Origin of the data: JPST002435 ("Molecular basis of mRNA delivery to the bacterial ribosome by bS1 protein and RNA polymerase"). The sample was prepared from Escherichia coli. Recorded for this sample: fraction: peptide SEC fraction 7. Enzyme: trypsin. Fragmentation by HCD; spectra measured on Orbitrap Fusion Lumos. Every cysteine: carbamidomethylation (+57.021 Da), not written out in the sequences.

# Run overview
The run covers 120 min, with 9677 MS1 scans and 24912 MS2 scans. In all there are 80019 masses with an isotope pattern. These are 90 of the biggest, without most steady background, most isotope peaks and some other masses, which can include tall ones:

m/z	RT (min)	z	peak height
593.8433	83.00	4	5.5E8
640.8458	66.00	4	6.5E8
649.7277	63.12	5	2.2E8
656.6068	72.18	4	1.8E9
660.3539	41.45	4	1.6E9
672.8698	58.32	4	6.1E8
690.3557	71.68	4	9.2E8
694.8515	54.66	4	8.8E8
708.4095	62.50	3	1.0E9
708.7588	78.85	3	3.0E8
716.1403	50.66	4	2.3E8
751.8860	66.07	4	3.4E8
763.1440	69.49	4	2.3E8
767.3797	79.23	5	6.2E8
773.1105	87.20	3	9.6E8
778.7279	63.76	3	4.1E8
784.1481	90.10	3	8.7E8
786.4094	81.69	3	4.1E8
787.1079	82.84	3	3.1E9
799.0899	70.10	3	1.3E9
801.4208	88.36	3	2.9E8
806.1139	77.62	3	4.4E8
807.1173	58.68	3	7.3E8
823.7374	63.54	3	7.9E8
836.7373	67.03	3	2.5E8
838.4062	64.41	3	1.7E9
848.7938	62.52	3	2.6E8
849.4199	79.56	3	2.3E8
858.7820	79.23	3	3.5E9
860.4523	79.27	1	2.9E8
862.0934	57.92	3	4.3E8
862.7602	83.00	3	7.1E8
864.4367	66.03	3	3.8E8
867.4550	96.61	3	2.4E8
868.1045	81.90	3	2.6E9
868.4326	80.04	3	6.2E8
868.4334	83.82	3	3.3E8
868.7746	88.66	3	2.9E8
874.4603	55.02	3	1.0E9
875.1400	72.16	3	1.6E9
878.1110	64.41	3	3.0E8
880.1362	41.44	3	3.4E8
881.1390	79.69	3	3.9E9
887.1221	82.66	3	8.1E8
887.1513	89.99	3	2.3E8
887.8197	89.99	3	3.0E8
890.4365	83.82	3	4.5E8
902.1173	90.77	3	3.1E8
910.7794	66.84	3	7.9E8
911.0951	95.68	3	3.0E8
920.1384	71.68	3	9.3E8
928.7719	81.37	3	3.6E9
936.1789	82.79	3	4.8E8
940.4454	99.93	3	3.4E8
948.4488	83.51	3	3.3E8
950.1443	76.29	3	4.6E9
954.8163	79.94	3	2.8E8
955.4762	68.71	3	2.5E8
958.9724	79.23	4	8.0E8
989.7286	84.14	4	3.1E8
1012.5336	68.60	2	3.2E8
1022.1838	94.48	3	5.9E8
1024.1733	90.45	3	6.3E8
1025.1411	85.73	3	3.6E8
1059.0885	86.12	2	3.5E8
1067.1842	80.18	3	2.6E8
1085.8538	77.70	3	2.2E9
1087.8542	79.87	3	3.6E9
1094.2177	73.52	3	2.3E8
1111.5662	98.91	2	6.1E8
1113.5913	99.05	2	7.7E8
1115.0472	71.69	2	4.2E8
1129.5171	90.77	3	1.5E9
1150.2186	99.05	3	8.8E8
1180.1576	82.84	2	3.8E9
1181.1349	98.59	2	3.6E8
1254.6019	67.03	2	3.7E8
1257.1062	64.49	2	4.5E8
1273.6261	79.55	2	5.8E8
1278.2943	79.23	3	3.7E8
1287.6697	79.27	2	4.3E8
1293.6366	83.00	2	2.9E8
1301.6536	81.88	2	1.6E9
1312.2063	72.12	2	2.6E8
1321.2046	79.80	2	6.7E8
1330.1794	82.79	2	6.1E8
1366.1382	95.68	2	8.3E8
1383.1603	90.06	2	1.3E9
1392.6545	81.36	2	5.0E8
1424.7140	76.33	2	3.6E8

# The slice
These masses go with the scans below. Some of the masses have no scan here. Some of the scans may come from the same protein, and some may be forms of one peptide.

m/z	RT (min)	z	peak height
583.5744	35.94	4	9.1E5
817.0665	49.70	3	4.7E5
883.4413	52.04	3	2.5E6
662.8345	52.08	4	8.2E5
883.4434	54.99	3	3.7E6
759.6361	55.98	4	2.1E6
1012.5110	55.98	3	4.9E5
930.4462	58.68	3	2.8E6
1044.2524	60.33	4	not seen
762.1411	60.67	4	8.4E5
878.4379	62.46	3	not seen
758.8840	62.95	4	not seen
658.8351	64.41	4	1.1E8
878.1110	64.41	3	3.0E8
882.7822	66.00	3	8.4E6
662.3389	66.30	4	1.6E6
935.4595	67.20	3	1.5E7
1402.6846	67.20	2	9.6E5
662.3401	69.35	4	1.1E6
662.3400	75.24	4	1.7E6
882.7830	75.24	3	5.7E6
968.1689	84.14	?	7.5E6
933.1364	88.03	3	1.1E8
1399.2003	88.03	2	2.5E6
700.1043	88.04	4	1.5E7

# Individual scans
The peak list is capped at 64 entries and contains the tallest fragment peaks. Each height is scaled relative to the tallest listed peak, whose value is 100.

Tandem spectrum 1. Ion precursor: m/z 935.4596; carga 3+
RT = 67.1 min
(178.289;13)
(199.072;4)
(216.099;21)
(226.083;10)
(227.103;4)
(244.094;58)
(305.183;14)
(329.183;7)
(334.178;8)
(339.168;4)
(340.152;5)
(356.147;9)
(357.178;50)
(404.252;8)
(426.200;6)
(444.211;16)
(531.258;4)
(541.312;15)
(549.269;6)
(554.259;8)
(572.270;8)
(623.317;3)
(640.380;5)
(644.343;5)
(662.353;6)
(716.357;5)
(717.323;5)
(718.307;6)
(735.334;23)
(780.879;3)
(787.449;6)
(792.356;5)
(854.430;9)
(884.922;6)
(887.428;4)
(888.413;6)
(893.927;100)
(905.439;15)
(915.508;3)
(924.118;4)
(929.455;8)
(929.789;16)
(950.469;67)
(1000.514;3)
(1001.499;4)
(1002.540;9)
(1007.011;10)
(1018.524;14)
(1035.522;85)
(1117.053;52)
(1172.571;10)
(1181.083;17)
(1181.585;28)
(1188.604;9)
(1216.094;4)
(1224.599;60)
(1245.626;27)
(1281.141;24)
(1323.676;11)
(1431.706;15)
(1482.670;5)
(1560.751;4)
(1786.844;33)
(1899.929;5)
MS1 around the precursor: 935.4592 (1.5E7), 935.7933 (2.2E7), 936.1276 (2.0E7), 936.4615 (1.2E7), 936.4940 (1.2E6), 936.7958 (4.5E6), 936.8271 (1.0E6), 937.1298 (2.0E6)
Annotation: y_16^2 at 893.927 | y_19^2 at 1035.522 | y_17^2 at 950.469 | y_22^2 at 1224.599 | b_2 at 244.094 | y_20^2 at 1117.053 | b_3 at 357.178 | y_16 at 1786.844 | y_21^2+i at 1181.585 | y_12 at 1245.626 | y_23^2 at 1281.141 | b_6 at 735.334 | a_2 at 216.099 | y_21^2 at 1181.083 | precursor-NH3^3 at 929.789 | b_4 at 444.211 | y_13 at 1431.706 | b_8 at 905.439 | y_5 at 541.312 | b_9 at 1018.524 | y_3 at 305.183 | y_18^2 at 1007.011 | b_2-H2O at 226.083 | y_21-NH3^2 at 1172.571 | PEE internal at 356.147 | y_23^3 at 854.430 | y_9 at 1002.540 | y_11 at 1188.604 | b_5-H2O at 554.259 | YGI internal at 334.178 | y_4 at 404.252 | b_5 at 572.270 | precursor-H2O^3 at 929.455 | a_3 at 329.183 | y_7 at 787.449 | b_8-NH3 at 888.413 | b_6-NH3 at 718.307 | b_4-H2O at 426.200 | y_16-H2O^2 at 884.922 | y_17 at 1899.929 | b_6-H2O at 717.323 | y_6 at 640.380 | b_3-NH3 at 340.152 | y_13^2 at 716.357 | b_7 at 792.356 | PE internal at 227.103 | y_14 at 1560.751 | y_22-NH3^2 at 1216.094 | b_3-H2O at 339.168 | b_8-H2O at 887.428 | b_9-NH3 at 1001.499 | y_12^2 at 623.317 | y_8 at 915.508 | b_9-H2O at 1000.514 | y_14^2 at 780.879
Possible identities: {"NELSQYGILPEEWGGESQFVHVSAK": 0.99}
Protein: Translation initiation factor IF-2 (infB, P0A706)

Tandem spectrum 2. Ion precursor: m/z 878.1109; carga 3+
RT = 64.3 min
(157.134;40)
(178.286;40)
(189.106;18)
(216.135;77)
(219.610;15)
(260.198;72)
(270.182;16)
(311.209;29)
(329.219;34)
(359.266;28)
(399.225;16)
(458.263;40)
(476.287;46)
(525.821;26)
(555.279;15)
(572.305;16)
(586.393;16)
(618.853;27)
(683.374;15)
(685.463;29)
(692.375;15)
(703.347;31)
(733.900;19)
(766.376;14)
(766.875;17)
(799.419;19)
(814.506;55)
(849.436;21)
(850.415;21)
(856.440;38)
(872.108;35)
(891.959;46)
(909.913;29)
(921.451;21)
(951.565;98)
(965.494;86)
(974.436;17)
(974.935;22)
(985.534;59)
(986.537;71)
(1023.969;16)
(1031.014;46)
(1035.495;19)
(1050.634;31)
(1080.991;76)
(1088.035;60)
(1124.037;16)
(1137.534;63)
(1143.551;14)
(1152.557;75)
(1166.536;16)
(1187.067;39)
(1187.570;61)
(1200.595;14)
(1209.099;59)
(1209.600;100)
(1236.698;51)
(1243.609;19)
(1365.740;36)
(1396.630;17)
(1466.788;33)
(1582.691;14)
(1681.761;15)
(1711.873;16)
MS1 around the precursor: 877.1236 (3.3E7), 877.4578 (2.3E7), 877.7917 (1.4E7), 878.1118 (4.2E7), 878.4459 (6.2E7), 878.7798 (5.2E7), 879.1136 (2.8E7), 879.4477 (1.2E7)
Annotation: y_21^2+i at 1209.600 | y_8 at 951.565 | y_17^2 at 965.494 | b_2 at 216.135 | b_19^2 at 1080.991 | y_20^2 at 1152.557 | y_2 at 260.198 | b_20^2 at 1137.534 | b_21^2+i at 1187.570 | y_19^2 at 1088.035 | y_21^2 at 1209.099 | y_7 at 814.506 | y_11 at 1236.698 | y_16^2 at 891.959 | y_8^2 at 476.287 | y_18^2 at 1031.014 | b_4 at 458.263 | b_21^2 at 1187.067 | y_15^2 at 856.440 | y_12 at 1365.740 | precursor-H2O^3 at 872.108 | b_3 at 329.219 | y_13 at 1466.788 | y_9 at 1050.634 | b_6 at 703.347 | y_6 at 685.463 | b_16^2 at 909.913 | b_3-H2O at 311.209 | y_3 at 359.266 | y_11^2 at 618.853 | y_9^2 at 525.821 | b_17^2+i at 974.935 | b_7 at 850.415 | b_8 at 921.451 | y_13^2 at 733.900 | y_14^2 at 799.419 | b_9 at 1035.495 | b_22^2 at 1243.609 | b_12 at 1396.630 | b_17^2 at 974.436 | y_5 at 586.393 | b_18^2 at 1023.969 | y_15 at 1711.873 | b_5 at 572.305 | b_10 at 1166.536 | b_5-NH3 at 555.279 | y_12^2 at 683.374 | b_15 at 1681.761 | y_20-H2O^2 at 1143.551 | b_14 at 1582.691 | y_21-NH3^2 at 1200.595
Possible identities: {"SKLENMFANMTEGEVHEVNIVLK": 0.99}
Protein: Translation initiation factor IF-2 (infB, P0A706)

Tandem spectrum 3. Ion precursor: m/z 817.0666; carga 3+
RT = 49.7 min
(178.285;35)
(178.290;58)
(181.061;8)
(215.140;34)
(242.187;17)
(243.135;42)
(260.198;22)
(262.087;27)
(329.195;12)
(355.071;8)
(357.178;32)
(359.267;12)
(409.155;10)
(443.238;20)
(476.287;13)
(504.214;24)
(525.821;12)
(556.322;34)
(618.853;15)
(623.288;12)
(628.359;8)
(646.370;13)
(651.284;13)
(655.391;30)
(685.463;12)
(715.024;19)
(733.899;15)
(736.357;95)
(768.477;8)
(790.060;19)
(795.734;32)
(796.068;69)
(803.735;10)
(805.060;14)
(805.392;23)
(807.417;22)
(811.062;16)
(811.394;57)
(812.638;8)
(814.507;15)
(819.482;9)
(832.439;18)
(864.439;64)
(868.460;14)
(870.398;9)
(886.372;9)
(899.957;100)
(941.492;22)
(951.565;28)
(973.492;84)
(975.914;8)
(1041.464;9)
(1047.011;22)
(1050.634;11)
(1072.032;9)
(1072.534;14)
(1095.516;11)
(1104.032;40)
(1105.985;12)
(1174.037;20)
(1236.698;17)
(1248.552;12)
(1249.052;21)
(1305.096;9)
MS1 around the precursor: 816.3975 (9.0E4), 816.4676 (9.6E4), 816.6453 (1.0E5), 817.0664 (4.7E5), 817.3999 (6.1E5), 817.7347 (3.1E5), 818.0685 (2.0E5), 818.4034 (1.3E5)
Relative to scan 2, this peptide measures about 183.13 Da lighter. The peaks in common include scan 2's y_7, y_8, y_8^2, y_9, y_9^2, y_11, y_11^2 and y_13^2.
Annotation: y_16^2 at 899.957 | y_19^3 at 736.357 | y_17^2 at 973.492 | precursor-CH4SO^3+i at 796.068 | y_15^2 at 864.439 | precursor-NH3^3 at 811.394 | b_2 at 243.135 | y_19^2 at 1104.032 | a_2 at 215.140 | precursor-CH4SO^3 at 795.734 | b_3 at 357.178 | y_8 at 951.565 | NM[Oxidation] internal at 262.087 | b_4 at 504.214 | y_17-CH4SO^2 at 941.492 | y_2 at 260.198 | y_14^2 at 807.417 | y_18^2 at 1047.011 | y_15-CH4SO^2 at 832.439 | y_2-H2O at 242.187 | y_11 at 1236.698 | precursor-H2O^3 at 811.062 | y_7 at 814.507 | y_11^2 at 618.853 | y_13^2 at 733.899 | y_19-CH4SO^2+i at 1072.534 | b_5 at 651.284 | y_8^2 at 476.287 | y_9^2 at 525.821 | a_5 at 623.288 | y_3 at 359.267 | y_6 at 685.463 | y_9 at 1050.634 | NM[Oxidation]F internal at 409.155 | y_19-CH4SO^2 at 1072.032
Possible identities: {"LENM[Oxidation]FANM[Oxidation]TEGEVHEVNIVLK": 0.99}
Protein: Translation initiation factor IF-2 (infB, P0A706)

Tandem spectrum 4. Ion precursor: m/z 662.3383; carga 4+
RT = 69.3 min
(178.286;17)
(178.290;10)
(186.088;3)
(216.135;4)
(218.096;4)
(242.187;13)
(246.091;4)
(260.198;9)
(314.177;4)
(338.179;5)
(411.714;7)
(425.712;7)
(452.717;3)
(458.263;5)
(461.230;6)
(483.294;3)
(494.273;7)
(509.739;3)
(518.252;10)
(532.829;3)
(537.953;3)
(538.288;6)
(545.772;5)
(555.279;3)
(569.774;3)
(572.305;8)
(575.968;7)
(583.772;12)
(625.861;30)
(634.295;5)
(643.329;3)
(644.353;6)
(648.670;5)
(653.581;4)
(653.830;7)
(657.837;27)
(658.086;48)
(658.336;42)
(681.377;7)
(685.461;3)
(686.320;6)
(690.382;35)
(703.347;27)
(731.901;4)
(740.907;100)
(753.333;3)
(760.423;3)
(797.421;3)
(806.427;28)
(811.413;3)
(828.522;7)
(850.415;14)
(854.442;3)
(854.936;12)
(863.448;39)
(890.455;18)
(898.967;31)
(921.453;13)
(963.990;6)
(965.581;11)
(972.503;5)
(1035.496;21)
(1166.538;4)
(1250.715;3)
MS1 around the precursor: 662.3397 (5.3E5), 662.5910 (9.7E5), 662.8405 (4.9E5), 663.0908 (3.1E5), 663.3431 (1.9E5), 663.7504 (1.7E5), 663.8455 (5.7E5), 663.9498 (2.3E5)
Compared with scan 2, the neutral mass is about 14.01 Da heavier. The peaks in common include scan 2's b_5, b_6, b_7, b_8, b_9, b_10, y_2 and y_6. Moved by the same mass, divided by the ion's charge: that scan's y_7 to 828.522, y_8 to 965.581, y_8^2 to 483.294, y_9^2 to 532.829, y_11 to 1250.715.
Annotation: y_13^2 at 740.907 | precursor-NH3^4 at 658.086 | precursor-NH3^4+i at 658.336 | y_15^2 at 863.448 | y_12^2 at 690.382 | y_16^2 at 898.967 | y_11^2 at 625.861 | y_14^2 at 806.427 | b_6 at 703.347 | precursor-H2O^4 at 657.837 | b_9 at 1035.496 | y_16-NH3^2 at 890.455 | b_7 at 850.415 | b_8 at 921.453 | y_2-H2O at 242.187 | y_15-NH3^2 at 854.936 | b_10^2 at 583.772 | y_8 at 965.581 | b_9^2 at 518.252 | y_2 at 260.198 | b_5 at 572.305 | y_12-H2O^2 at 681.377 | y_7 at 828.522 | b_7^2 at 425.712 | y_15^3 at 575.968 | y_13^3 at 494.273 | y_17-NH3^2 at 963.990 | b_8^2 at 461.230 | b_6-NH3 at 686.320 | y_17^2 at 972.503 | b_11^2 at 634.295 | y_17^3 at 648.670 | b_4 at 458.263 | NM-CO internal at 218.096 | b_10 at 1166.538 | b_2 at 216.135 | y_13-H2O^2 at 731.901 | NM internal at 246.091 | y_11 at 1250.715 | y_15-H2O^2 at 854.442 | y_6 at 685.461 | b_8-NH3^2 at 452.717 | AN internal at 186.088 | b_5-NH3 at 555.279 | y_14^3 at 537.953 | b_9-NH3^2 at 509.739 | y_8^2 at 483.294 | y_14-H2O^2 at 797.421 | y_9^2 at 532.829
Possible identities: {"SKLENMFANMTEGEVHE[Methyl]VNIVLK": 0.90}
Protein: Translation initiation factor IF-2 (infB, P0A706)

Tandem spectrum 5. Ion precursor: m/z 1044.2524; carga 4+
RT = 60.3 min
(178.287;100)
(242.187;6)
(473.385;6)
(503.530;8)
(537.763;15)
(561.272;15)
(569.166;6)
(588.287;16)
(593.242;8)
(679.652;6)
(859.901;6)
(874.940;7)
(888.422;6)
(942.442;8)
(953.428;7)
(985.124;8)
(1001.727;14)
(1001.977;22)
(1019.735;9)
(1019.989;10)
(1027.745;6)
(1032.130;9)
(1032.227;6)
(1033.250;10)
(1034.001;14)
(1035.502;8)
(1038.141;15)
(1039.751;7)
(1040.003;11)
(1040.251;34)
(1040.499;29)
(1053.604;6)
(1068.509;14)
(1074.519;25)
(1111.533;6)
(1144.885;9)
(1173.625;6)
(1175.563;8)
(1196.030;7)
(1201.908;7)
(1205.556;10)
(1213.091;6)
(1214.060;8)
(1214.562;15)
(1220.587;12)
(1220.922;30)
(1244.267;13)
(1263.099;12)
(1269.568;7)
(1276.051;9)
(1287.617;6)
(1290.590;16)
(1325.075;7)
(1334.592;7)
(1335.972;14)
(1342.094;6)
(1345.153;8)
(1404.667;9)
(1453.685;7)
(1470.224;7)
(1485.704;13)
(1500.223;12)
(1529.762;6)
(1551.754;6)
Annotation: precursor-NH3^4+i at 1040.251 | y_34^3+i at 1220.922 | precursor-NH3^4+2i at 1040.499 | y_10 at 1074.519 | y_38^4+i at 1001.977 | y_11^2 at 588.287 | y_12 at 1290.590 | y_10^2 at 537.763 | y_29^3 at 1068.509 | y_38^4 at 1001.727 | y_19^2 at 1034.001 | y_35^3 at 1244.267 | y_34^3 at 1220.587 | y_23^2 at 1263.099 | b_29^2 at 1500.223 | precursor-NH3^4 at 1040.003 | b_24^2 at 1205.556 | y_31^3 at 1144.885 | y_11 at 1175.563 | y_27^3 at 985.124 | y_25^3 at 942.442 | precursor-H2O^4 at 1039.751 | b_18^2 at 874.940 | b_22^2 at 1111.533
Possible identities: {"VASGEAGGITQHIGAYHVETENGMITFLDTPGHAAFTSMR": 0.90}
Protein: Translation initiation factor IF-2 (infB, P0A706)

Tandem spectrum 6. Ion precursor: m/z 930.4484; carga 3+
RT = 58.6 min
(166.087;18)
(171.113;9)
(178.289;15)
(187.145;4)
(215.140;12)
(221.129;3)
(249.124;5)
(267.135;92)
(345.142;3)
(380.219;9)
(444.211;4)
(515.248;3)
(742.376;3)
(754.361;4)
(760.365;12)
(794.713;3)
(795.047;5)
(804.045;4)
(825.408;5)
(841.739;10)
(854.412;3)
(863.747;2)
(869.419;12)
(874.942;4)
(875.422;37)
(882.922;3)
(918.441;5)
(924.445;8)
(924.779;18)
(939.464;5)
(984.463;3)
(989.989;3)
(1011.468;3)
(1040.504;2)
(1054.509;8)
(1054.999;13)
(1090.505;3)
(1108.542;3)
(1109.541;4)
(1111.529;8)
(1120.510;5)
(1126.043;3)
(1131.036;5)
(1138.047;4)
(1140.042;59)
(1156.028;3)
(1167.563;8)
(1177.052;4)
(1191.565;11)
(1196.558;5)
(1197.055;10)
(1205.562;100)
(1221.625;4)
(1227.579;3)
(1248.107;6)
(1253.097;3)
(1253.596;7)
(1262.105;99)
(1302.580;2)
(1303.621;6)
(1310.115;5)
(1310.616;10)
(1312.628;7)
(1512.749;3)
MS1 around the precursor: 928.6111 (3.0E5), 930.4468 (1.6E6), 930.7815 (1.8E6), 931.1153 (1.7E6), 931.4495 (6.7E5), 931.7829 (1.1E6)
Relative to scan 5, this peptide measures about 1384.66 Da lighter. Shared peaks include scan 5's b_18^2, b_22^2 and b_24^2.
Annotation: b_24^2 at 1205.562 | b_25^2 at 1262.105 | y_2 at 267.135 | b_23^2 at 1140.042 | y_1 at 166.087 | precursor-NH3^3 at 924.779 | IT internal at 215.140 | b_24-NH3^2 at 1197.055 | y_25^2+i at 1310.616 | y_3 at 380.219 | b_2 at 171.113 | precursor-H2O^3 at 924.445 | b_22^2 at 1111.529 | b_21^2 at 1054.509 | b_25-NH3^2 at 1253.596 | b_26^2 at 1312.628 | b_26-H2O^2 at 1303.621 | y_25^2 at 1310.115 | b_24-H2O^2 at 1196.558 | b_19^2 at 939.464 | b_23-H2O^2 at 1131.036 | b_17^2 at 825.408 | y_2-H2O at 249.124 | b_18^2 at 874.942 | b_5 at 444.211 | y_21^2 at 1138.047 | b_13 at 1221.625 | IT-CO internal at 187.145 | y_20^2 at 1109.541 | b_6 at 515.248 | b_20^2 at 989.989 | TEN internal at 345.142 | b_9 at 742.376 | b_16 at 1512.749 | b_25-H2O^2 at 1253.097 | b_12 at 1108.542
Possible identities: {"VASGEAGGITQHIGAYHVETENGMITF": 0.99}
Protein: Translation initiation factor IF-2 (infB, P0A706)

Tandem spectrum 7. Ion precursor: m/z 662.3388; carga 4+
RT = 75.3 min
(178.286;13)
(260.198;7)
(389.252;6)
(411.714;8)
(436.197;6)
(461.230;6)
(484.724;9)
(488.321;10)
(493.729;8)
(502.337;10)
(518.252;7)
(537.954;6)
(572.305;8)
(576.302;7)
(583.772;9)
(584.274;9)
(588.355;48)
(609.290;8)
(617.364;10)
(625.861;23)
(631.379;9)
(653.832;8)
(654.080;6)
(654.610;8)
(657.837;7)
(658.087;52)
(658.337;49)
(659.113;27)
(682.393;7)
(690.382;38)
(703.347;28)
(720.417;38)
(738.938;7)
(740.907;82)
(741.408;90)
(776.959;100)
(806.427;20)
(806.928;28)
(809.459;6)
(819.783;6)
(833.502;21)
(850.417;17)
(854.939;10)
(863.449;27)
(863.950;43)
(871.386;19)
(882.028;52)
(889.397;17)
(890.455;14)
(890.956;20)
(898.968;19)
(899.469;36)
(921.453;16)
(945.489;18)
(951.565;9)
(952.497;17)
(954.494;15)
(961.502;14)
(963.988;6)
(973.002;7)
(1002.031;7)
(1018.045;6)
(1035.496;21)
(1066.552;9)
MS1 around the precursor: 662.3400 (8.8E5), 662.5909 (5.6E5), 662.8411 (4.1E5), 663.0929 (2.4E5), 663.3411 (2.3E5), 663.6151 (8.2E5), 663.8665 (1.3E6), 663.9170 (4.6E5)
Annotation: y_13^2+i at 741.408 | y_13^2 at 740.907 | precursor-NH3^4 at 658.087 | precursor-NH3^4+i at 658.337 | y_15^2+i at 863.950 | y_12^2 at 690.382 | y_16^2+i at 899.469 | b_6 at 703.347 | y_14^2+i at 806.928 | y_15^2 at 863.449 | y_11^2 at 625.861 | b_9 at 1035.496 | y_14^2 at 806.427 | y_16-NH3^2+i at 890.956 | y_16^2 at 898.968 | b_7 at 850.417 | b_8 at 921.453 | y_16-NH3^2 at 890.455 | y_15-NH3^2 at 854.939 | b_10^2+i at 584.274 | y_8 at 951.565 | b_10^2 at 583.772 | b_5 at 572.305 | precursor-H2O^4 at 657.837 | b_9^2 at 518.252 | y_2 at 260.198 | y_17-NH3^2 at 963.988 | b_8^2 at 461.230 | y_14^3 at 537.954
Possible identities: {"SKLENMFANMTEGE[Methyl]VHEVNIVLK": 0.35}
Protein: Translation initiation factor IF-2 (infB, P0A706), if the peptide is right

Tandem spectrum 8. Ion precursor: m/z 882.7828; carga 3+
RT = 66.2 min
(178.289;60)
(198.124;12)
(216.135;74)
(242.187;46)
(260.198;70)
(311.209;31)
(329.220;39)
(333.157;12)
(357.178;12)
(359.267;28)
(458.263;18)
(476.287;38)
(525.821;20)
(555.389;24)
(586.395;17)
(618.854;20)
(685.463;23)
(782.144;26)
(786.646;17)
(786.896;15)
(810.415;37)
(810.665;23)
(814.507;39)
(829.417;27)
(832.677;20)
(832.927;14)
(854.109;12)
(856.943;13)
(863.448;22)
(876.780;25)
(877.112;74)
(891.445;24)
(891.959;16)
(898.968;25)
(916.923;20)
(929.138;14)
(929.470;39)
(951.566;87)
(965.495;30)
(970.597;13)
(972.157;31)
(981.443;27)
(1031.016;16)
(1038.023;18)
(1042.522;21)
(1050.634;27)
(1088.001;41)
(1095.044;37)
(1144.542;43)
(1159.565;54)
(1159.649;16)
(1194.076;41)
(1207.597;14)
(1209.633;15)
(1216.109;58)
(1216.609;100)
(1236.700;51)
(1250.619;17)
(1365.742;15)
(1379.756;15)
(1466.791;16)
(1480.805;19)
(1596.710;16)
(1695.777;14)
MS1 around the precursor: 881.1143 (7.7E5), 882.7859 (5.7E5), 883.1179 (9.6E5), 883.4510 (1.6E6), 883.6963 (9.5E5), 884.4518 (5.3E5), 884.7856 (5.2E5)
Same neutral mass as scan 4, at another charge, but 3 min earlier. A modification may sit on another residue here, which would move the fragments between the two sites. Shared peaks include scan 4's b_2, b_4, y_2, y_6, y_15^2 and y_16^2.
Annotation: y_21^2+i at 1216.609 | y_8 at 951.566 | b_2 at 216.135 | precursor-NH3^3 at 877.112 | y_2 at 260.198 | y_21^2 at 1216.109 | y_20^2 at 1159.565 | y_11 at 1236.700 | y_2-H2O at 242.187 | b_20^2 at 1144.542 | b_19^2 at 1088.001 | b_21^2 at 1194.076 | y_7 at 814.507 | b_3 at 329.220 | y_8^2 at 476.287 | y_19^2 at 1095.044 | b_3-H2O at 311.209 | y_3 at 359.267 | y_9 at 1050.634 | b_17^2 at 981.443 | y_16^2 at 898.968 | precursor-H2O^3 at 876.780 | y_6 at 685.463 | y_15^2 at 863.448 | y_11^2 at 618.854 | b_16^2 at 916.923 | y_9^2 at 525.821 | y_13 at 1480.805 | y_18^2 at 1038.023 | b_4 at 458.263 | y_5 at 586.395 | b_22^2 at 1250.619 | b_14 at 1596.710 | y_12 at 1379.756 | y_21-NH3^2 at 1207.597 | b_15 at 1695.777 | LEN internal at 357.178 | b_2-H2O at 198.124 | FAN internal at 333.157
Possible identities: {"SKLENMFANMTE[Methyl]GEVHEVNIVLK": 0.75}
Protein: Translation initiation factor IF-2 (infB, P0A706), if the peptide is right

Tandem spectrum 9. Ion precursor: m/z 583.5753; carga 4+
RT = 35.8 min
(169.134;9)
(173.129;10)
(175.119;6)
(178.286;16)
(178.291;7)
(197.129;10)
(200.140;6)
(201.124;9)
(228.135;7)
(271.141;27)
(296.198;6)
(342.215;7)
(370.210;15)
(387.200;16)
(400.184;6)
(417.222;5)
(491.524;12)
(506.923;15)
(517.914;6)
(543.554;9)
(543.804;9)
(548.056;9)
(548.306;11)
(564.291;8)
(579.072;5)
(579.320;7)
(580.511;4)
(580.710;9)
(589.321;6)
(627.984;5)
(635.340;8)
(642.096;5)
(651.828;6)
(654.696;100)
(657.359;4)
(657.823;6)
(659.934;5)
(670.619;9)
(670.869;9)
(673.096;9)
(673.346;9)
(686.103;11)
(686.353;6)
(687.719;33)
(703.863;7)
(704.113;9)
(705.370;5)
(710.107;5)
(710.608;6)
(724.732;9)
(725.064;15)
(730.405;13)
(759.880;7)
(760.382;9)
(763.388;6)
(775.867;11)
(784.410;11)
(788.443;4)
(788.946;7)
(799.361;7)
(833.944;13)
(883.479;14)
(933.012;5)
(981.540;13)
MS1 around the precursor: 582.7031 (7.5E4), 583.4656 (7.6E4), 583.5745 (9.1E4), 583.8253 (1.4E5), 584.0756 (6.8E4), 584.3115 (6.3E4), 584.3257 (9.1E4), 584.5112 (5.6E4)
Annotation: y_18^3 at 654.696 | y_19^3 at 687.719 | b_3 at 271.141 | y_3 at 387.200 | b_4 at 370.210 | y_16^2 at 883.479 | y_15^2 at 833.944 | y_20^3 at 730.405 | y_18^2 at 981.540 | y_20^4+i at 548.306 | y_14^2 at 784.410 | VP internal at 197.129 | y_20^4 at 548.056 | VP-CO internal at 169.134 | precursor-NH3^4 at 579.320 | y_7 at 799.361 | QV internal at 228.135 | a_4 at 342.215 | y_16^3 at 589.321 | QV-CO internal at 200.140 | y_7^2 at 400.184 | VPV internal at 296.198 | y_1 at 175.119 | y_17^2 at 933.012 | precursor-H2O^4 at 579.072
Possible identities: {"AAQVPVVVAVNKIDKPEADPDR": 0.90}
Protein: Translation initiation factor IF-2 (infB, P0A706)

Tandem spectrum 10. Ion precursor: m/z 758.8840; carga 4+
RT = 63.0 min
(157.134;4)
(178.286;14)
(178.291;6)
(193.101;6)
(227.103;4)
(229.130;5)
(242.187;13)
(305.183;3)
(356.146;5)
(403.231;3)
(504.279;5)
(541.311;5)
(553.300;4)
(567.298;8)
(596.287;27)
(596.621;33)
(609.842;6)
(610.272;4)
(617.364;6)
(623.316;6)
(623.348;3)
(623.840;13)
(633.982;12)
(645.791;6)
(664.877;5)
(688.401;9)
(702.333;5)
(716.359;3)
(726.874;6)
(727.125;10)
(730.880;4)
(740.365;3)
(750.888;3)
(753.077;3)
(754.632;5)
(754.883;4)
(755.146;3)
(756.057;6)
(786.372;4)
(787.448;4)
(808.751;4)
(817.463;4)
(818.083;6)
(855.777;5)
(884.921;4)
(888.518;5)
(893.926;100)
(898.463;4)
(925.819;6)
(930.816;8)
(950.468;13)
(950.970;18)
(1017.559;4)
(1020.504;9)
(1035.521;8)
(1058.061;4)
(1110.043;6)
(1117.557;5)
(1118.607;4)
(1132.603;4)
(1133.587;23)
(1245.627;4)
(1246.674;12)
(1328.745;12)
Against scan 1, the neutral mass is about 228.15 Da heavier. Shared peaks include scan 1's y_5, y_7, y_12, y_12^2, y_13^2, y_16^2, y_17^2 and y_19^2. Moved by the same mass: that scan's b_7 to 1020.504 (b_9 here), b_8 to 1133.587 (b_10 here), b_9 to 1246.674 (b_11 here).
Annotation: y_16^2 at 893.926 | y_16^3+i at 596.621 | y_16^3 at 596.287 | b_10 at 1133.587 | y_17^2+i at 950.970 | y_17^2 at 950.468 | b_11^2 at 623.840 | b_11 at 1246.674 | y_17^3 at 633.982 | b_9 at 1020.504 | y_19^2 at 1035.521 | b_10^2 at 567.298 | y_12^2 at 623.316 | y_5 at 541.311 | PEE internal at 356.146 | precursor-NH3^4 at 754.632 | PE internal at 227.103 | y_12 at 1245.627 | precursor-NH3^4+i at 754.883 | y_7 at 787.448 | y_16-H2O^2 at 884.921 | y_13^2 at 716.359 | y_3 at 305.183 | y_6-NH3 at 623.348
Possible identities: {"VKN[Deamidated]ELSQYGILPEEWGGESQFVHVSAK": 0.60, "VKNELSQ[Deamidated]YGILPEEWGGESQFVHVSAK": 0.20}
The peaks do not settle the modification site.
Protein: Translation initiation factor IF-2 (infB, P0A706), if the peptide is right

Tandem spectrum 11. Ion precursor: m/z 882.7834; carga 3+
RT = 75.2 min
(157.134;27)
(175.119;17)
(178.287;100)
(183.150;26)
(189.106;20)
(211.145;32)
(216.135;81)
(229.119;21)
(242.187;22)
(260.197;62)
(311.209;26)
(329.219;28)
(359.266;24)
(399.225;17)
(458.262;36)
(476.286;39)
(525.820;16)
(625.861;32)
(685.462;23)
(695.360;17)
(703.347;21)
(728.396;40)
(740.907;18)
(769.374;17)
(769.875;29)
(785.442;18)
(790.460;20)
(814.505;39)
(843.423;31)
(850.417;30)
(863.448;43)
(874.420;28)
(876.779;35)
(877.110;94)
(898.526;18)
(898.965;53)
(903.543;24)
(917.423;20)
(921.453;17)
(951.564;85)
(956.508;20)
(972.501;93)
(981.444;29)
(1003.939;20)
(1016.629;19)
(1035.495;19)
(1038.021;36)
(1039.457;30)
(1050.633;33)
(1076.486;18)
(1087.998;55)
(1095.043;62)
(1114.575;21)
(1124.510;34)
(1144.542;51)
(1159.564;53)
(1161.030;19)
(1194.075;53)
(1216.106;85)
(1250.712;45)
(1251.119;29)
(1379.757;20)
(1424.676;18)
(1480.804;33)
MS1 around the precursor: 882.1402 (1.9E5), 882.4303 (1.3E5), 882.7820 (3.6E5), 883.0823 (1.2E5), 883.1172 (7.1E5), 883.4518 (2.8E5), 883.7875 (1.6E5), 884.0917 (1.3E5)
The same neutral mass as scan 4, at another charge, but 6 min later. A modification may sit on another residue here, which would move the fragments between the two sites. The peaks in common include that scan's y_2, y_6, y_11, y_11^2, y_13^2, y_15^2, y_16^2 and y_17^2.
Annotation: precursor-NH3^3 at 877.110 | y_17^2 at 972.501 | y_21^2 at 1216.106 | y_8 at 951.564 | b_2 at 216.135 | y_2 at 260.197 | y_19^2 at 1095.043 | b_19^2 at 1087.998 | y_20^2 at 1159.564 | y_16^2 at 898.965 | b_21^2 at 1194.075 | b_20^2 at 1144.542 | y_11 at 1250.712 | y_15^2 at 863.448 | y_8^2 at 476.286 | y_7 at 814.505 | b_4 at 458.262 | y_18^2 at 1038.021 | precursor-H2O^3 at 876.779 | y_9 at 1050.633 | y_13 at 1480.804 | y_11^2 at 625.861 | b_7 at 850.417 | b_17^2 at 981.444 | b_3 at 329.219 | b_3-H2O at 311.209 | y_3 at 359.266 | y_6 at 685.462 | y_2-H2O at 242.187 | b_6 at 703.347 | EV internal at 229.119 | y_12 at 1379.757 | b_9 at 1035.495 | y_13^2 at 740.907 | b_8 at 921.453 | y_9^2 at 525.820
Possible identities: {"SKLENMFANMTEGE[Methyl]VHEVNIVLK": 0.90}
Protein: Translation initiation factor IF-2 (infB, P0A706)

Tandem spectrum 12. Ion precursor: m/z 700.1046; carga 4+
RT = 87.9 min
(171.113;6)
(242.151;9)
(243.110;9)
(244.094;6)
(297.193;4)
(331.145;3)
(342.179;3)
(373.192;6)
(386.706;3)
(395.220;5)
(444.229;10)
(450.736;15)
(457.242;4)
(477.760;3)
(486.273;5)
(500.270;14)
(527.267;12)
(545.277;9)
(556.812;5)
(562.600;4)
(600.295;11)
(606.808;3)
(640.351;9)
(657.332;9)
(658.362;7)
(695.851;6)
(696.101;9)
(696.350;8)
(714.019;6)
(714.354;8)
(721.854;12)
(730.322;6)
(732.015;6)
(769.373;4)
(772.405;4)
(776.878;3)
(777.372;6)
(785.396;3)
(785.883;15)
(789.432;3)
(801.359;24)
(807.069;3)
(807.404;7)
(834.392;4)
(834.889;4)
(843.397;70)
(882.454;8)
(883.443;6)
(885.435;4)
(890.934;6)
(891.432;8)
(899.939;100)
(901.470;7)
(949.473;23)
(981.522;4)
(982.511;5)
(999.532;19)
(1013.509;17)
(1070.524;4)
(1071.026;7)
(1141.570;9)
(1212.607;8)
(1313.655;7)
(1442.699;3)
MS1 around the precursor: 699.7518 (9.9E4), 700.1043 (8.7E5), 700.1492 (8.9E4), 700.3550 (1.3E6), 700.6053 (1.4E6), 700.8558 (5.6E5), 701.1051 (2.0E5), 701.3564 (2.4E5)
Annotation: y_16^2 at 899.939 | y_15^2 at 843.397 | y_7 at 801.359 | y_17^2 at 949.473 | b_10 at 999.532 | y_9 at 1013.509 | y_14^2 at 785.883 | b_6-H2O at 527.267 | y_13^2 at 721.854 | y_16^3 at 600.295 | b_5 at 444.229 | precursor-NH3^4+i at 696.101 | b_3 at 242.151 | y_12^2 at 657.332 | y_10 at 1141.570 | NQ internal at 243.110 | b_7-H2O at 640.351 | b_6 at 545.277 | precursor-NH3^4+2i at 696.350 | y_19^3+i at 714.354 | y_16-NH3^2 at 891.432 | y_11 at 1212.607 | b_9-H2O at 882.454 | y_12 at 1313.655 | y_19^2+i at 1071.026 | b_7 at 658.362 | y_14-NH3^2 at 777.372 | y_6 at 730.322 | b_4 at 373.192 | b_2 at 171.113 | DQ internal at 244.094 | y_16-H2O^2 at 890.934 | precursor-NH3^4 at 695.851 | b_9-NH3 at 883.443 | y_19^3 at 714.019 | b_10-NH3 at 982.511 | y_15-NH3^2 at 834.889 | y_19^2 at 1070.524 | b_10-H2O at 981.522 | b_8 at 772.405 | y_15^3 at 562.600 | TINQ internal at 457.242 | y_15-H2O^2 at 834.392 | y_21^3 at 785.396 | y_14-H2O^2 at 776.878 | y_13 at 1442.699 | NQV internal at 342.179 | y_11^2 at 606.808 | GAMA internal at 331.145
Possible identities: {"LGAMATINQVIDQETAQLVAEEMGHK": 0.99}
Protein: Translation initiation factor IF-2 (infB, P0A706)

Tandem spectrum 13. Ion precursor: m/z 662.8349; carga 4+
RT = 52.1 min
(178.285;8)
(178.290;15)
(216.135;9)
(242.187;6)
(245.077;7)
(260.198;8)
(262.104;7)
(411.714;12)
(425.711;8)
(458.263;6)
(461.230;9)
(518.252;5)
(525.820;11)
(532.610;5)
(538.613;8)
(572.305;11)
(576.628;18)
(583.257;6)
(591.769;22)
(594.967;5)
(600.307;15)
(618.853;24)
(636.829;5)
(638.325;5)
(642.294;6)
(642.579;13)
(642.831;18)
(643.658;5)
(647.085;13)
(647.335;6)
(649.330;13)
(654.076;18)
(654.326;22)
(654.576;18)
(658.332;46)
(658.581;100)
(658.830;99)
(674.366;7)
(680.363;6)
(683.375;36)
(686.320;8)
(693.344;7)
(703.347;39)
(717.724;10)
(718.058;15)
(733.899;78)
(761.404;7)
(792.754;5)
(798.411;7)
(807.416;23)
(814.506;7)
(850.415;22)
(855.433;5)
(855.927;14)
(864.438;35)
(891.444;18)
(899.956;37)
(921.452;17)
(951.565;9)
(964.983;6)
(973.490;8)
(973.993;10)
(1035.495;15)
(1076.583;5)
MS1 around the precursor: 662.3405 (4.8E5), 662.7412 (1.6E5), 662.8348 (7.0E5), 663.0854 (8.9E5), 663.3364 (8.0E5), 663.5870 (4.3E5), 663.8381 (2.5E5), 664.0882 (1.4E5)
Compared with scan 2, the neutral mass is about 16.00 Da heavier. The peaks in common include scan 2's b_9, y_2, y_7, y_8, y_9^2, y_11^2, y_12^2 and y_13^2. Shifted by that mass, divided by the ion's charge: scan 2's y_14^2 to 807.416, y_15^2 to 864.438, y_16^2 to 899.956, y_17^2 to 973.490.
Annotation: precursor-NH3^4 at 658.581 | precursor-NH3^4+i at 658.830 | y_13^2 at 733.899 | precursor-H2O^4 at 658.332 | b_6 at 703.347 | y_16^2 at 899.956 | y_12^2 at 683.375 | y_15^2 at 864.438 | y_11^2 at 618.853 | y_14^2 at 807.416 | b_10^2 at 591.769 | b_7 at 850.415 | y_15^3 at 576.628 | y_16-NH3^2 at 891.444 | b_8 at 921.452 | y_16^3 at 600.307 | b_9 at 1035.495 | y_15-NH3^2 at 855.927 | y_17^3 at 649.330 | b_5 at 572.305 | y_9^2 at 525.820 | y_17^2+i at 973.993 | y_8 at 951.565 | b_2 at 216.135 | b_8^2 at 461.230 | b_7^2 at 425.711 | y_2 at 260.198 | y_14^3 at 538.613 | y_17^2 at 973.490 | b_6-NH3 at 686.320 | y_12-H2O^2 at 674.366 | y_14-H2O^2 at 798.411 | y_7 at 814.506 | b_4 at 458.263 | y_2-H2O at 242.187 | b_10-NH3^2 at 583.257 | y_17-NH3^2 at 964.983 | b_11^2 at 642.294 | b_9^2 at 518.252 | y_15-H2O^2 at 855.433
Possible identities: {"SKLENMFANM[Oxidation]TEGEVHEVNIVLK": 0.99}
Protein: Translation initiation factor IF-2 (infB, P0A706)

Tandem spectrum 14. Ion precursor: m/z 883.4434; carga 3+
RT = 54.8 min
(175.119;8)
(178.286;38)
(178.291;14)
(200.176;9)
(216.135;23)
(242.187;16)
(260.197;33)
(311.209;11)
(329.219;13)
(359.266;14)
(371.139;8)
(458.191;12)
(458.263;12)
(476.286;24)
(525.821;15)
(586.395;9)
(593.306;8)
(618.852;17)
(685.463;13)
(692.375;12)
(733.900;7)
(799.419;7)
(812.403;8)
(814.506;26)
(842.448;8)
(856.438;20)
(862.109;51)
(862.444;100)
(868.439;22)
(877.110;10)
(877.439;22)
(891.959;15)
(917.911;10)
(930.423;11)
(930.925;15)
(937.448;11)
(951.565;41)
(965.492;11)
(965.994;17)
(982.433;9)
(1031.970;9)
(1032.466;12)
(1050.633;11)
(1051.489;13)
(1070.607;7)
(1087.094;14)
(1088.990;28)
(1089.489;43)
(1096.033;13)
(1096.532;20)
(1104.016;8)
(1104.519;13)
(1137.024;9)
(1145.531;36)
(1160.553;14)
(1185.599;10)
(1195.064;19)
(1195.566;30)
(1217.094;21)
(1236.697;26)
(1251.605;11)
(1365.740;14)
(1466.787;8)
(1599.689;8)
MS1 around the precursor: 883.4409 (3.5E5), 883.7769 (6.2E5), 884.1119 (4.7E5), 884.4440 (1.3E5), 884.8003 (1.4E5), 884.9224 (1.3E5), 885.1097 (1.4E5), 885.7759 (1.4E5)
The same neutral mass as scan 13, in a different charge state, but 3 min later. A modification may sit on another residue here, which would move the fragments between the two sites. The peaks in common include scan 13's b_2, b_4, y_2, y_7, y_8, y_9^2, y_11^2 and y_13^2.
Annotation: precursor-CH4SO^3+i at 862.444 | precursor-CH4SO^3 at 862.109 | b_19^2+i at 1089.489 | y_8 at 951.565 | b_20^2 at 1145.531 | y_2 at 260.197 | b_21^2+i at 1195.566 | b_19^2 at 1088.990 | y_11 at 1236.697 | y_7 at 814.506 | y_8^2 at 476.286 | b_2 at 216.135 | precursor-H2O^3 at 877.439 | y_21^2 at 1217.094 | y_15^2 at 856.438 | y_19^2+i at 1096.532 | b_21^2 at 1195.064 | y_11^2 at 618.852 | y_17^2+i at 965.994 | y_2-H2O at 242.187 | y_9^2 at 525.821 | y_16^2 at 891.959 | y_12 at 1365.740 | y_20^2 at 1160.553 | y_3 at 359.266 | y_19^2 at 1096.033 | b_9 at 1051.489 | y_6 at 685.463 | b_3 at 329.219 | b_18^2+i at 1032.466 | b_4 at 458.263 | y_17^2 at 965.492 | y_9 at 1050.633 | b_3-H2O at 311.209 | b_22^2 at 1251.605 | b_8 at 937.448 | b_16^2 at 917.911 | b_17^2 at 982.433 | b_20-NH3^2 at 1137.024 | b_18^2 at 1031.970 | y_5 at 586.395 | y_13 at 1466.787 | y_14^2 at 799.419 | y_13^2 at 733.900
Possible identities: {"SKLENM[Oxidation]FANMTEGEVHEVNIVLK": 0.99}
Protein: Translation initiation factor IF-2 (infB, P0A706)

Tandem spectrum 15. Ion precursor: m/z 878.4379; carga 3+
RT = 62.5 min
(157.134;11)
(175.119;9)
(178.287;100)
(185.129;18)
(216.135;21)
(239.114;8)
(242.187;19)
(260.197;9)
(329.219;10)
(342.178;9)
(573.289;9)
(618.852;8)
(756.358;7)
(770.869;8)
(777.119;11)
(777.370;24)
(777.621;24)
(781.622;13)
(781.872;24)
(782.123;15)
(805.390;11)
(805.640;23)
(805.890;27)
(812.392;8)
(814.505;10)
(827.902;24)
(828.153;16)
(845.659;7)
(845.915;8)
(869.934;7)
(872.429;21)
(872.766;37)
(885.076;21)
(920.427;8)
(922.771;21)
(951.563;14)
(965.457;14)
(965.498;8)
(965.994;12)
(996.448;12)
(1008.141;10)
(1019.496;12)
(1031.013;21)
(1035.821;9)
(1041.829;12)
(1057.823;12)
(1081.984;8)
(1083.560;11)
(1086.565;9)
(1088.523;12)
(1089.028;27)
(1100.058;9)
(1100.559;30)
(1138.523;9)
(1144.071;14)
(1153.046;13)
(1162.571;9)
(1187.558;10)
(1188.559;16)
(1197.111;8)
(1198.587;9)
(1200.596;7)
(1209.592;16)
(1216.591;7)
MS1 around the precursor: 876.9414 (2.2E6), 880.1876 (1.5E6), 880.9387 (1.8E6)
Relative to scan 2, this peptide measures about 0.98 Da heavier. The peaks in common include that scan's b_2, b_3, y_2, y_7, y_8, y_11^2, y_17^2 and y_18^2. Shifted by that mass, divided by the ion's charge: scan 2's b_5 to 573.289, b_21^2 to 1187.558, y_19^2 to 1088.523, y_20^2 to 1153.046, y_21^2 to 1209.592.
Annotation: precursor-NH3^3 at 872.766 | y_19^2+i at 1089.028 | b_2 at 216.135 | precursor-H2O^3 at 872.429 | y_18^2 at 1031.013 | y_2-H2O at 242.187 | y_21^2 at 1209.592 | y_8 at 951.563 | y_20^2 at 1153.046 | y_17^2+i at 965.994 | y_19^2 at 1088.523 | b_21^2 at 1187.558 | b_3 at 329.219 | y_7 at 814.505 | y_2 at 260.197 | b_5 at 573.289 | y_17^2 at 965.498 | y_11^2 at 618.852
Possible identities: {"SKLEN[Deamidated]MFANMTEGEVHEVNIVLK": 0.90}
Protein: Translation initiation factor IF-2 (infB, P0A706)

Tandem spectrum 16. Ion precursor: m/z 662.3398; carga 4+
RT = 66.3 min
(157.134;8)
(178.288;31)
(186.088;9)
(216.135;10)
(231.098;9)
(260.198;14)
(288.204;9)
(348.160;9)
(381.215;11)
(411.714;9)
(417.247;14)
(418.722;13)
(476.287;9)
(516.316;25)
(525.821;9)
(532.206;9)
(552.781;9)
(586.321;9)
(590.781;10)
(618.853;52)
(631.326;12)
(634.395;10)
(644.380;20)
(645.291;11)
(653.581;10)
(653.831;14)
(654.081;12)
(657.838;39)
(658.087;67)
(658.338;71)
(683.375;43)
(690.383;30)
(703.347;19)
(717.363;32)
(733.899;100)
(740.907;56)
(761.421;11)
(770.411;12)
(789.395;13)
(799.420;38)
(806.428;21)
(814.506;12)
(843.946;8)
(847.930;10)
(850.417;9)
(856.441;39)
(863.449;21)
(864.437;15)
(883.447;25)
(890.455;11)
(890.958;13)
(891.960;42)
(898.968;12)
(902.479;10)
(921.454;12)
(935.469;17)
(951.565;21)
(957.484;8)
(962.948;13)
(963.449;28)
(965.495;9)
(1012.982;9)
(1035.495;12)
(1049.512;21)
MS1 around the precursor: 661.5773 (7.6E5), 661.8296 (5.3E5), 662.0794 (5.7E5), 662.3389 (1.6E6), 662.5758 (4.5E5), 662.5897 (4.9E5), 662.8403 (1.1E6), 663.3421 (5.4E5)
The same neutral mass as scan 11, in a different charge state, but 9 min earlier. A modification may sit on another residue here, which would move the fragments between the two sites. The peaks in common include scan 11's b_2, y_2, y_7, y_8, y_8^2 and y_9^2.
Annotation: y_13^2 at 733.899 | precursor-NH3^4+i at 658.338 | precursor-NH3^4 at 658.087 | y_11^2 at 618.853 | y_12^2 at 683.375 | y_16^2 at 891.960 | precursor-H2O^4 at 657.838 | y_15^2 at 856.441 | y_14^2 at 799.420 | b_6 at 717.363 | y_16-NH3^2 at 883.447 | y_8 at 951.565 | b_9 at 1049.512 | b_8 at 935.469 | b_7 at 864.437 | y_2 at 260.198 | y_7 at 814.506 | b_2 at 216.135 | y_15-NH3^2 at 847.930 | b_10^2 at 590.781 | y_17^2 at 965.495 | b_5 at 586.321 | y_8^2 at 476.287 | y_9^2 at 525.821 | AN internal at 186.088 | TE internal at 231.098
Possible identities: {"SKLE[Methyl]NMFANMTEGEVHEVNIVLK": 0.85}
Protein: Translation initiation factor IF-2 (infB, P0A706)

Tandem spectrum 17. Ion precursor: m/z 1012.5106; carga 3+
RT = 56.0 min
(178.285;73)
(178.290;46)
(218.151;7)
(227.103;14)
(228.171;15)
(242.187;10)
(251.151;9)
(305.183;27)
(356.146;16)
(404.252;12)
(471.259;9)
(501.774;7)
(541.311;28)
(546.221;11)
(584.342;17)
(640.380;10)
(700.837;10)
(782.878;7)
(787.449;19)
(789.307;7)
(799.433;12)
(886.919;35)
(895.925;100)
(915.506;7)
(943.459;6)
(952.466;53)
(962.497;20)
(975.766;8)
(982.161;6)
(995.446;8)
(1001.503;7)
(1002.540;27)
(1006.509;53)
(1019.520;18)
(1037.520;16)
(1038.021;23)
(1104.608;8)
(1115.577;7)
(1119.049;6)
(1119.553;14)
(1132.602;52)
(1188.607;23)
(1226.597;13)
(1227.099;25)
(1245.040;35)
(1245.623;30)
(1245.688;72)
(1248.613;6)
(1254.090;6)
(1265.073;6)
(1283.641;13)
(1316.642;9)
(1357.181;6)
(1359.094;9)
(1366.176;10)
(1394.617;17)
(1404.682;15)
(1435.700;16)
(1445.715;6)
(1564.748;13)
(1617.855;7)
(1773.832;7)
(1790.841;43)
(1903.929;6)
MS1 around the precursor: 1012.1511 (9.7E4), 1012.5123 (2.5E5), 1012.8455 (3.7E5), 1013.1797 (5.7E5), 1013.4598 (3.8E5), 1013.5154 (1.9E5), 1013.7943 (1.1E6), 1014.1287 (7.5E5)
Compared with scan 1, this peptide measures about 231.15 Da heavier. The peaks in common include that scan's y_4, y_5, y_6, y_7, y_8, y_9, y_11 and y_12.
Annotation: y_16^2 at 895.925 | b_11 at 1245.688 | precursor-H2O^3 at 1006.509 | y_17^2 at 952.466 | b_10 at 1132.602 | y_16 at 1790.841 | y_16-H2O^2 at 886.919 | y_12 at 1245.623 | y_5 at 541.311 | y_9 at 1002.540 | y_3 at 305.183 | y_22^2+i at 1227.099 | y_19^2+i at 1038.021 | y_11 at 1188.607 | b_8 at 962.497 | y_7 at 787.449 | b_9 at 1019.520 | b_5 at 584.342 | y_19^2 at 1037.520 | y_13 at 1435.700 | PEE internal at 356.146 | b_2 at 228.171 | y_25^2 at 1404.682 | y_20^2+i at 1119.553 | PE internal at 227.103 | y_22^2 at 1226.597 | y_14 at 1564.748 | b_7 at 799.433 | y_4 at 404.252 | PEEW[Trp->Kynurenin] internal at 546.221 | y_6 at 640.380 | b_24^2 at 1366.176 | b_23^2 at 1316.642 | b_4 at 471.259 | a_10 at 1104.608 | y_8 at 915.506 | y_9^2 at 501.774 | y_2 at 218.151 | b_10-NH3 at 1115.577 | b_9-H2O at 1001.503 | y_14^2 at 782.878 | y_20^2 at 1119.049 | y_17-H2O^2 at 943.459 | y_17 at 1903.929 | b_24-H2O^2 at 1357.181
Possible identities: {"VKNELSQYGILPEEW[Trp->Kynurenin]GGESQFVHVSAK": 0.90}
Protein: Translation initiation factor IF-2 (infB, P0A706)

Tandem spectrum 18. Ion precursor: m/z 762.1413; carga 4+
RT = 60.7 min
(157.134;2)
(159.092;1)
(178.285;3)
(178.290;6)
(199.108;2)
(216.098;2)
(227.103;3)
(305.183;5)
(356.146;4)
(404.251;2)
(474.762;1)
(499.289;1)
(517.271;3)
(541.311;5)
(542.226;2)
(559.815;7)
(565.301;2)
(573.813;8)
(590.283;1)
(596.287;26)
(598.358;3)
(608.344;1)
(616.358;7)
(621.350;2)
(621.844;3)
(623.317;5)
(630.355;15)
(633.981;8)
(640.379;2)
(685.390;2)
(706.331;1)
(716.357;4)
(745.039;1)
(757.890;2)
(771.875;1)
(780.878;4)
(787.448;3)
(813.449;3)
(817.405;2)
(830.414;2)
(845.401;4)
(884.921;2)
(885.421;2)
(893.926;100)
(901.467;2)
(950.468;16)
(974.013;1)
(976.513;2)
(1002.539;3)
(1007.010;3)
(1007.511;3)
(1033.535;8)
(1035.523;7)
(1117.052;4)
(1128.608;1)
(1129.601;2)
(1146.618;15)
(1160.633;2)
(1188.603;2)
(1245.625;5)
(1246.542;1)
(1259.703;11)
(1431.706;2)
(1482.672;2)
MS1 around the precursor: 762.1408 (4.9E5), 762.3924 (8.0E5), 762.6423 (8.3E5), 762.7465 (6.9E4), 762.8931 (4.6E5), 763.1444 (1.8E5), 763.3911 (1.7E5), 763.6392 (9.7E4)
Relative to scan 17, the neutral mass is about 10.03 Da heavier. The peaks in common include scan 17's y_3, y_4, y_5, y_6, y_7, y_9, y_11 and y_12.
Annotation: y_16^2 at 893.926 | y_16^3 at 596.287 | y_17^2 at 950.468 | b_10 at 1146.618 | b_11^2 at 630.355 | b_11 at 1259.703 | b_9 at 1033.535 | y_17^3 at 633.981 | b_10^2 at 573.813 | y_19^2 at 1035.523 | y_5 at 541.311 | y_3 at 305.183 | y_12 at 1245.625 | y_12^2 at 623.317 | y_20^2 at 1117.052 | PEE internal at 356.146 | y_15^2 at 845.401 | y_14^2 at 780.878 | y_13^2 at 716.357 | y_18^2+i at 1007.511 | b_9^2 at 517.271 | b_5 at 598.358 | b_7 at 813.449 | y_7 at 787.448 | PE internal at 227.103 | b_11-NH3^2 at 621.844 | y_9 at 1002.539 | y_18^2 at 1007.010 | y_4 at 404.251 | b_11-H2O^2 at 621.350 | y_13 at 1431.706 | y_16-H2O^2+i at 885.421 | precursor-NH3^4 at 757.890 | y_6 at 640.379 | b_10-NH3^2 at 565.301 | b_8 at 976.513 | SQ internal at 216.098 | y_16-H2O^2 at 884.921 | PE-CO internal at 199.108 | PEEW internal at 542.226 | y_11 at 1188.603 | b_10-NH3 at 1129.601 | b_6 at 685.390 | KNE[Methyl]L internal at 499.289 | y_20^3 at 745.039 | imm. W at 159.092 | b_10-H2O at 1128.608 | y_14-H2O^2 at 771.875
Possible identities: {"VKNE[Methyl]LSQYGILPEEWGGESQFVHVSAK": 0.80, "VK[Methyl]NELSQYGILPEEWGGESQFVHVSAK": 0.10}
The peaks do not settle the modification site.
Protein: Translation initiation factor IF-2 (infB, P0A706)

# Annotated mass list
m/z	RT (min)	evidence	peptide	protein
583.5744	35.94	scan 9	AAQVPVVVAVNKIDKPEADPDR	infB
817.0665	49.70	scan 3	LENM[Oxidation]FANM[Oxidation]TEGEVHEVNIVLK	infB
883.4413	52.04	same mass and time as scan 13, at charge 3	SKLENMFANM[Oxidation]TEGEVHEVNIVLK	infB
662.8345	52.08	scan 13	SKLENMFANM[Oxidation]TEGEVHEVNIVLK	infB
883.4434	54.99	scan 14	SKLENM[Oxidation]FANMTEGEVHEVNIVLK	infB
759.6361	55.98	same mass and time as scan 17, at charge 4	VKNELSQYGILPEEW[Trp->Kynurenin]GGESQFVHVSAK	infB
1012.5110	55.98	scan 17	VKNELSQYGILPEEW[Trp->Kynurenin]GGESQFVHVSAK	infB
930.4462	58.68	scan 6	VASGEAGGITQHIGAYHVETENGMITF	infB
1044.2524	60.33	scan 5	VASGEAGGITQHIGAYHVETENGMITFLDTPGHAAFTSMR	infB
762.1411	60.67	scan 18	VKNE[Methyl]LSQYGILPEEWGGESQFVHVSAK (site uncertain)	infB
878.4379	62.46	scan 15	SKLEN[Deamidated]MFANMTEGEVHEVNIVLK	infB
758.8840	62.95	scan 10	VKN[Deamidated]ELSQYGILPEEWGGESQFVHVSAK (uncertain)	infB, if the peptide is right
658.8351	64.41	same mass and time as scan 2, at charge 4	SKLENMFANMTEGEVHEVNIVLK	infB
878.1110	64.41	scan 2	SKLENMFANMTEGEVHEVNIVLK	infB
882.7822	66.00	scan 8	SKLENMFANMTE[Methyl]GEVHEVNIVLK (uncertain)	infB, if the peptide is right
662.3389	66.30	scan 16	SKLE[Methyl]NMFANMTEGEVHEVNIVLK	infB
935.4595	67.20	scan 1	NELSQYGILPEEWGGESQFVHVSAK	infB
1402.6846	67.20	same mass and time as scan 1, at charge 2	NELSQYGILPEEWGGESQFVHVSAK	infB
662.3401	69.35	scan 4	SKLENMFANMTEGEVHE[Methyl]VNIVLK	infB
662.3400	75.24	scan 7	SKLENMFANMTEGE[Methyl]VHEVNIVLK (only a guess)	infB, if the peptide is right
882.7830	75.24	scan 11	SKLENMFANMTEGE[Methyl]VHEVNIVLK	infB
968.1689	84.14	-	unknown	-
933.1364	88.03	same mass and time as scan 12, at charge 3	LGAMATINQVIDQETAQLVAEEMGHK	infB
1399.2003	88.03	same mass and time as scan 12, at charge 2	LGAMATINQVIDQETAQLVAEEMGHK	infB
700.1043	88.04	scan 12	LGAMATINQVIDQETAQLVAEEMGHK	infB

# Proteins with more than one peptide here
- Scans 1, 2, 3, 4, 5, 6, 9, 11, 12, 13, 14, 15, 16, 17 and 18: 8 peptides of Translation initiation factor IF-2 (infB, P0A706). These scans cover residues 339-364, 416-455, 488-536 and 672-694 of its 890 residues. Scans 7, 8 and 10 may belong here too.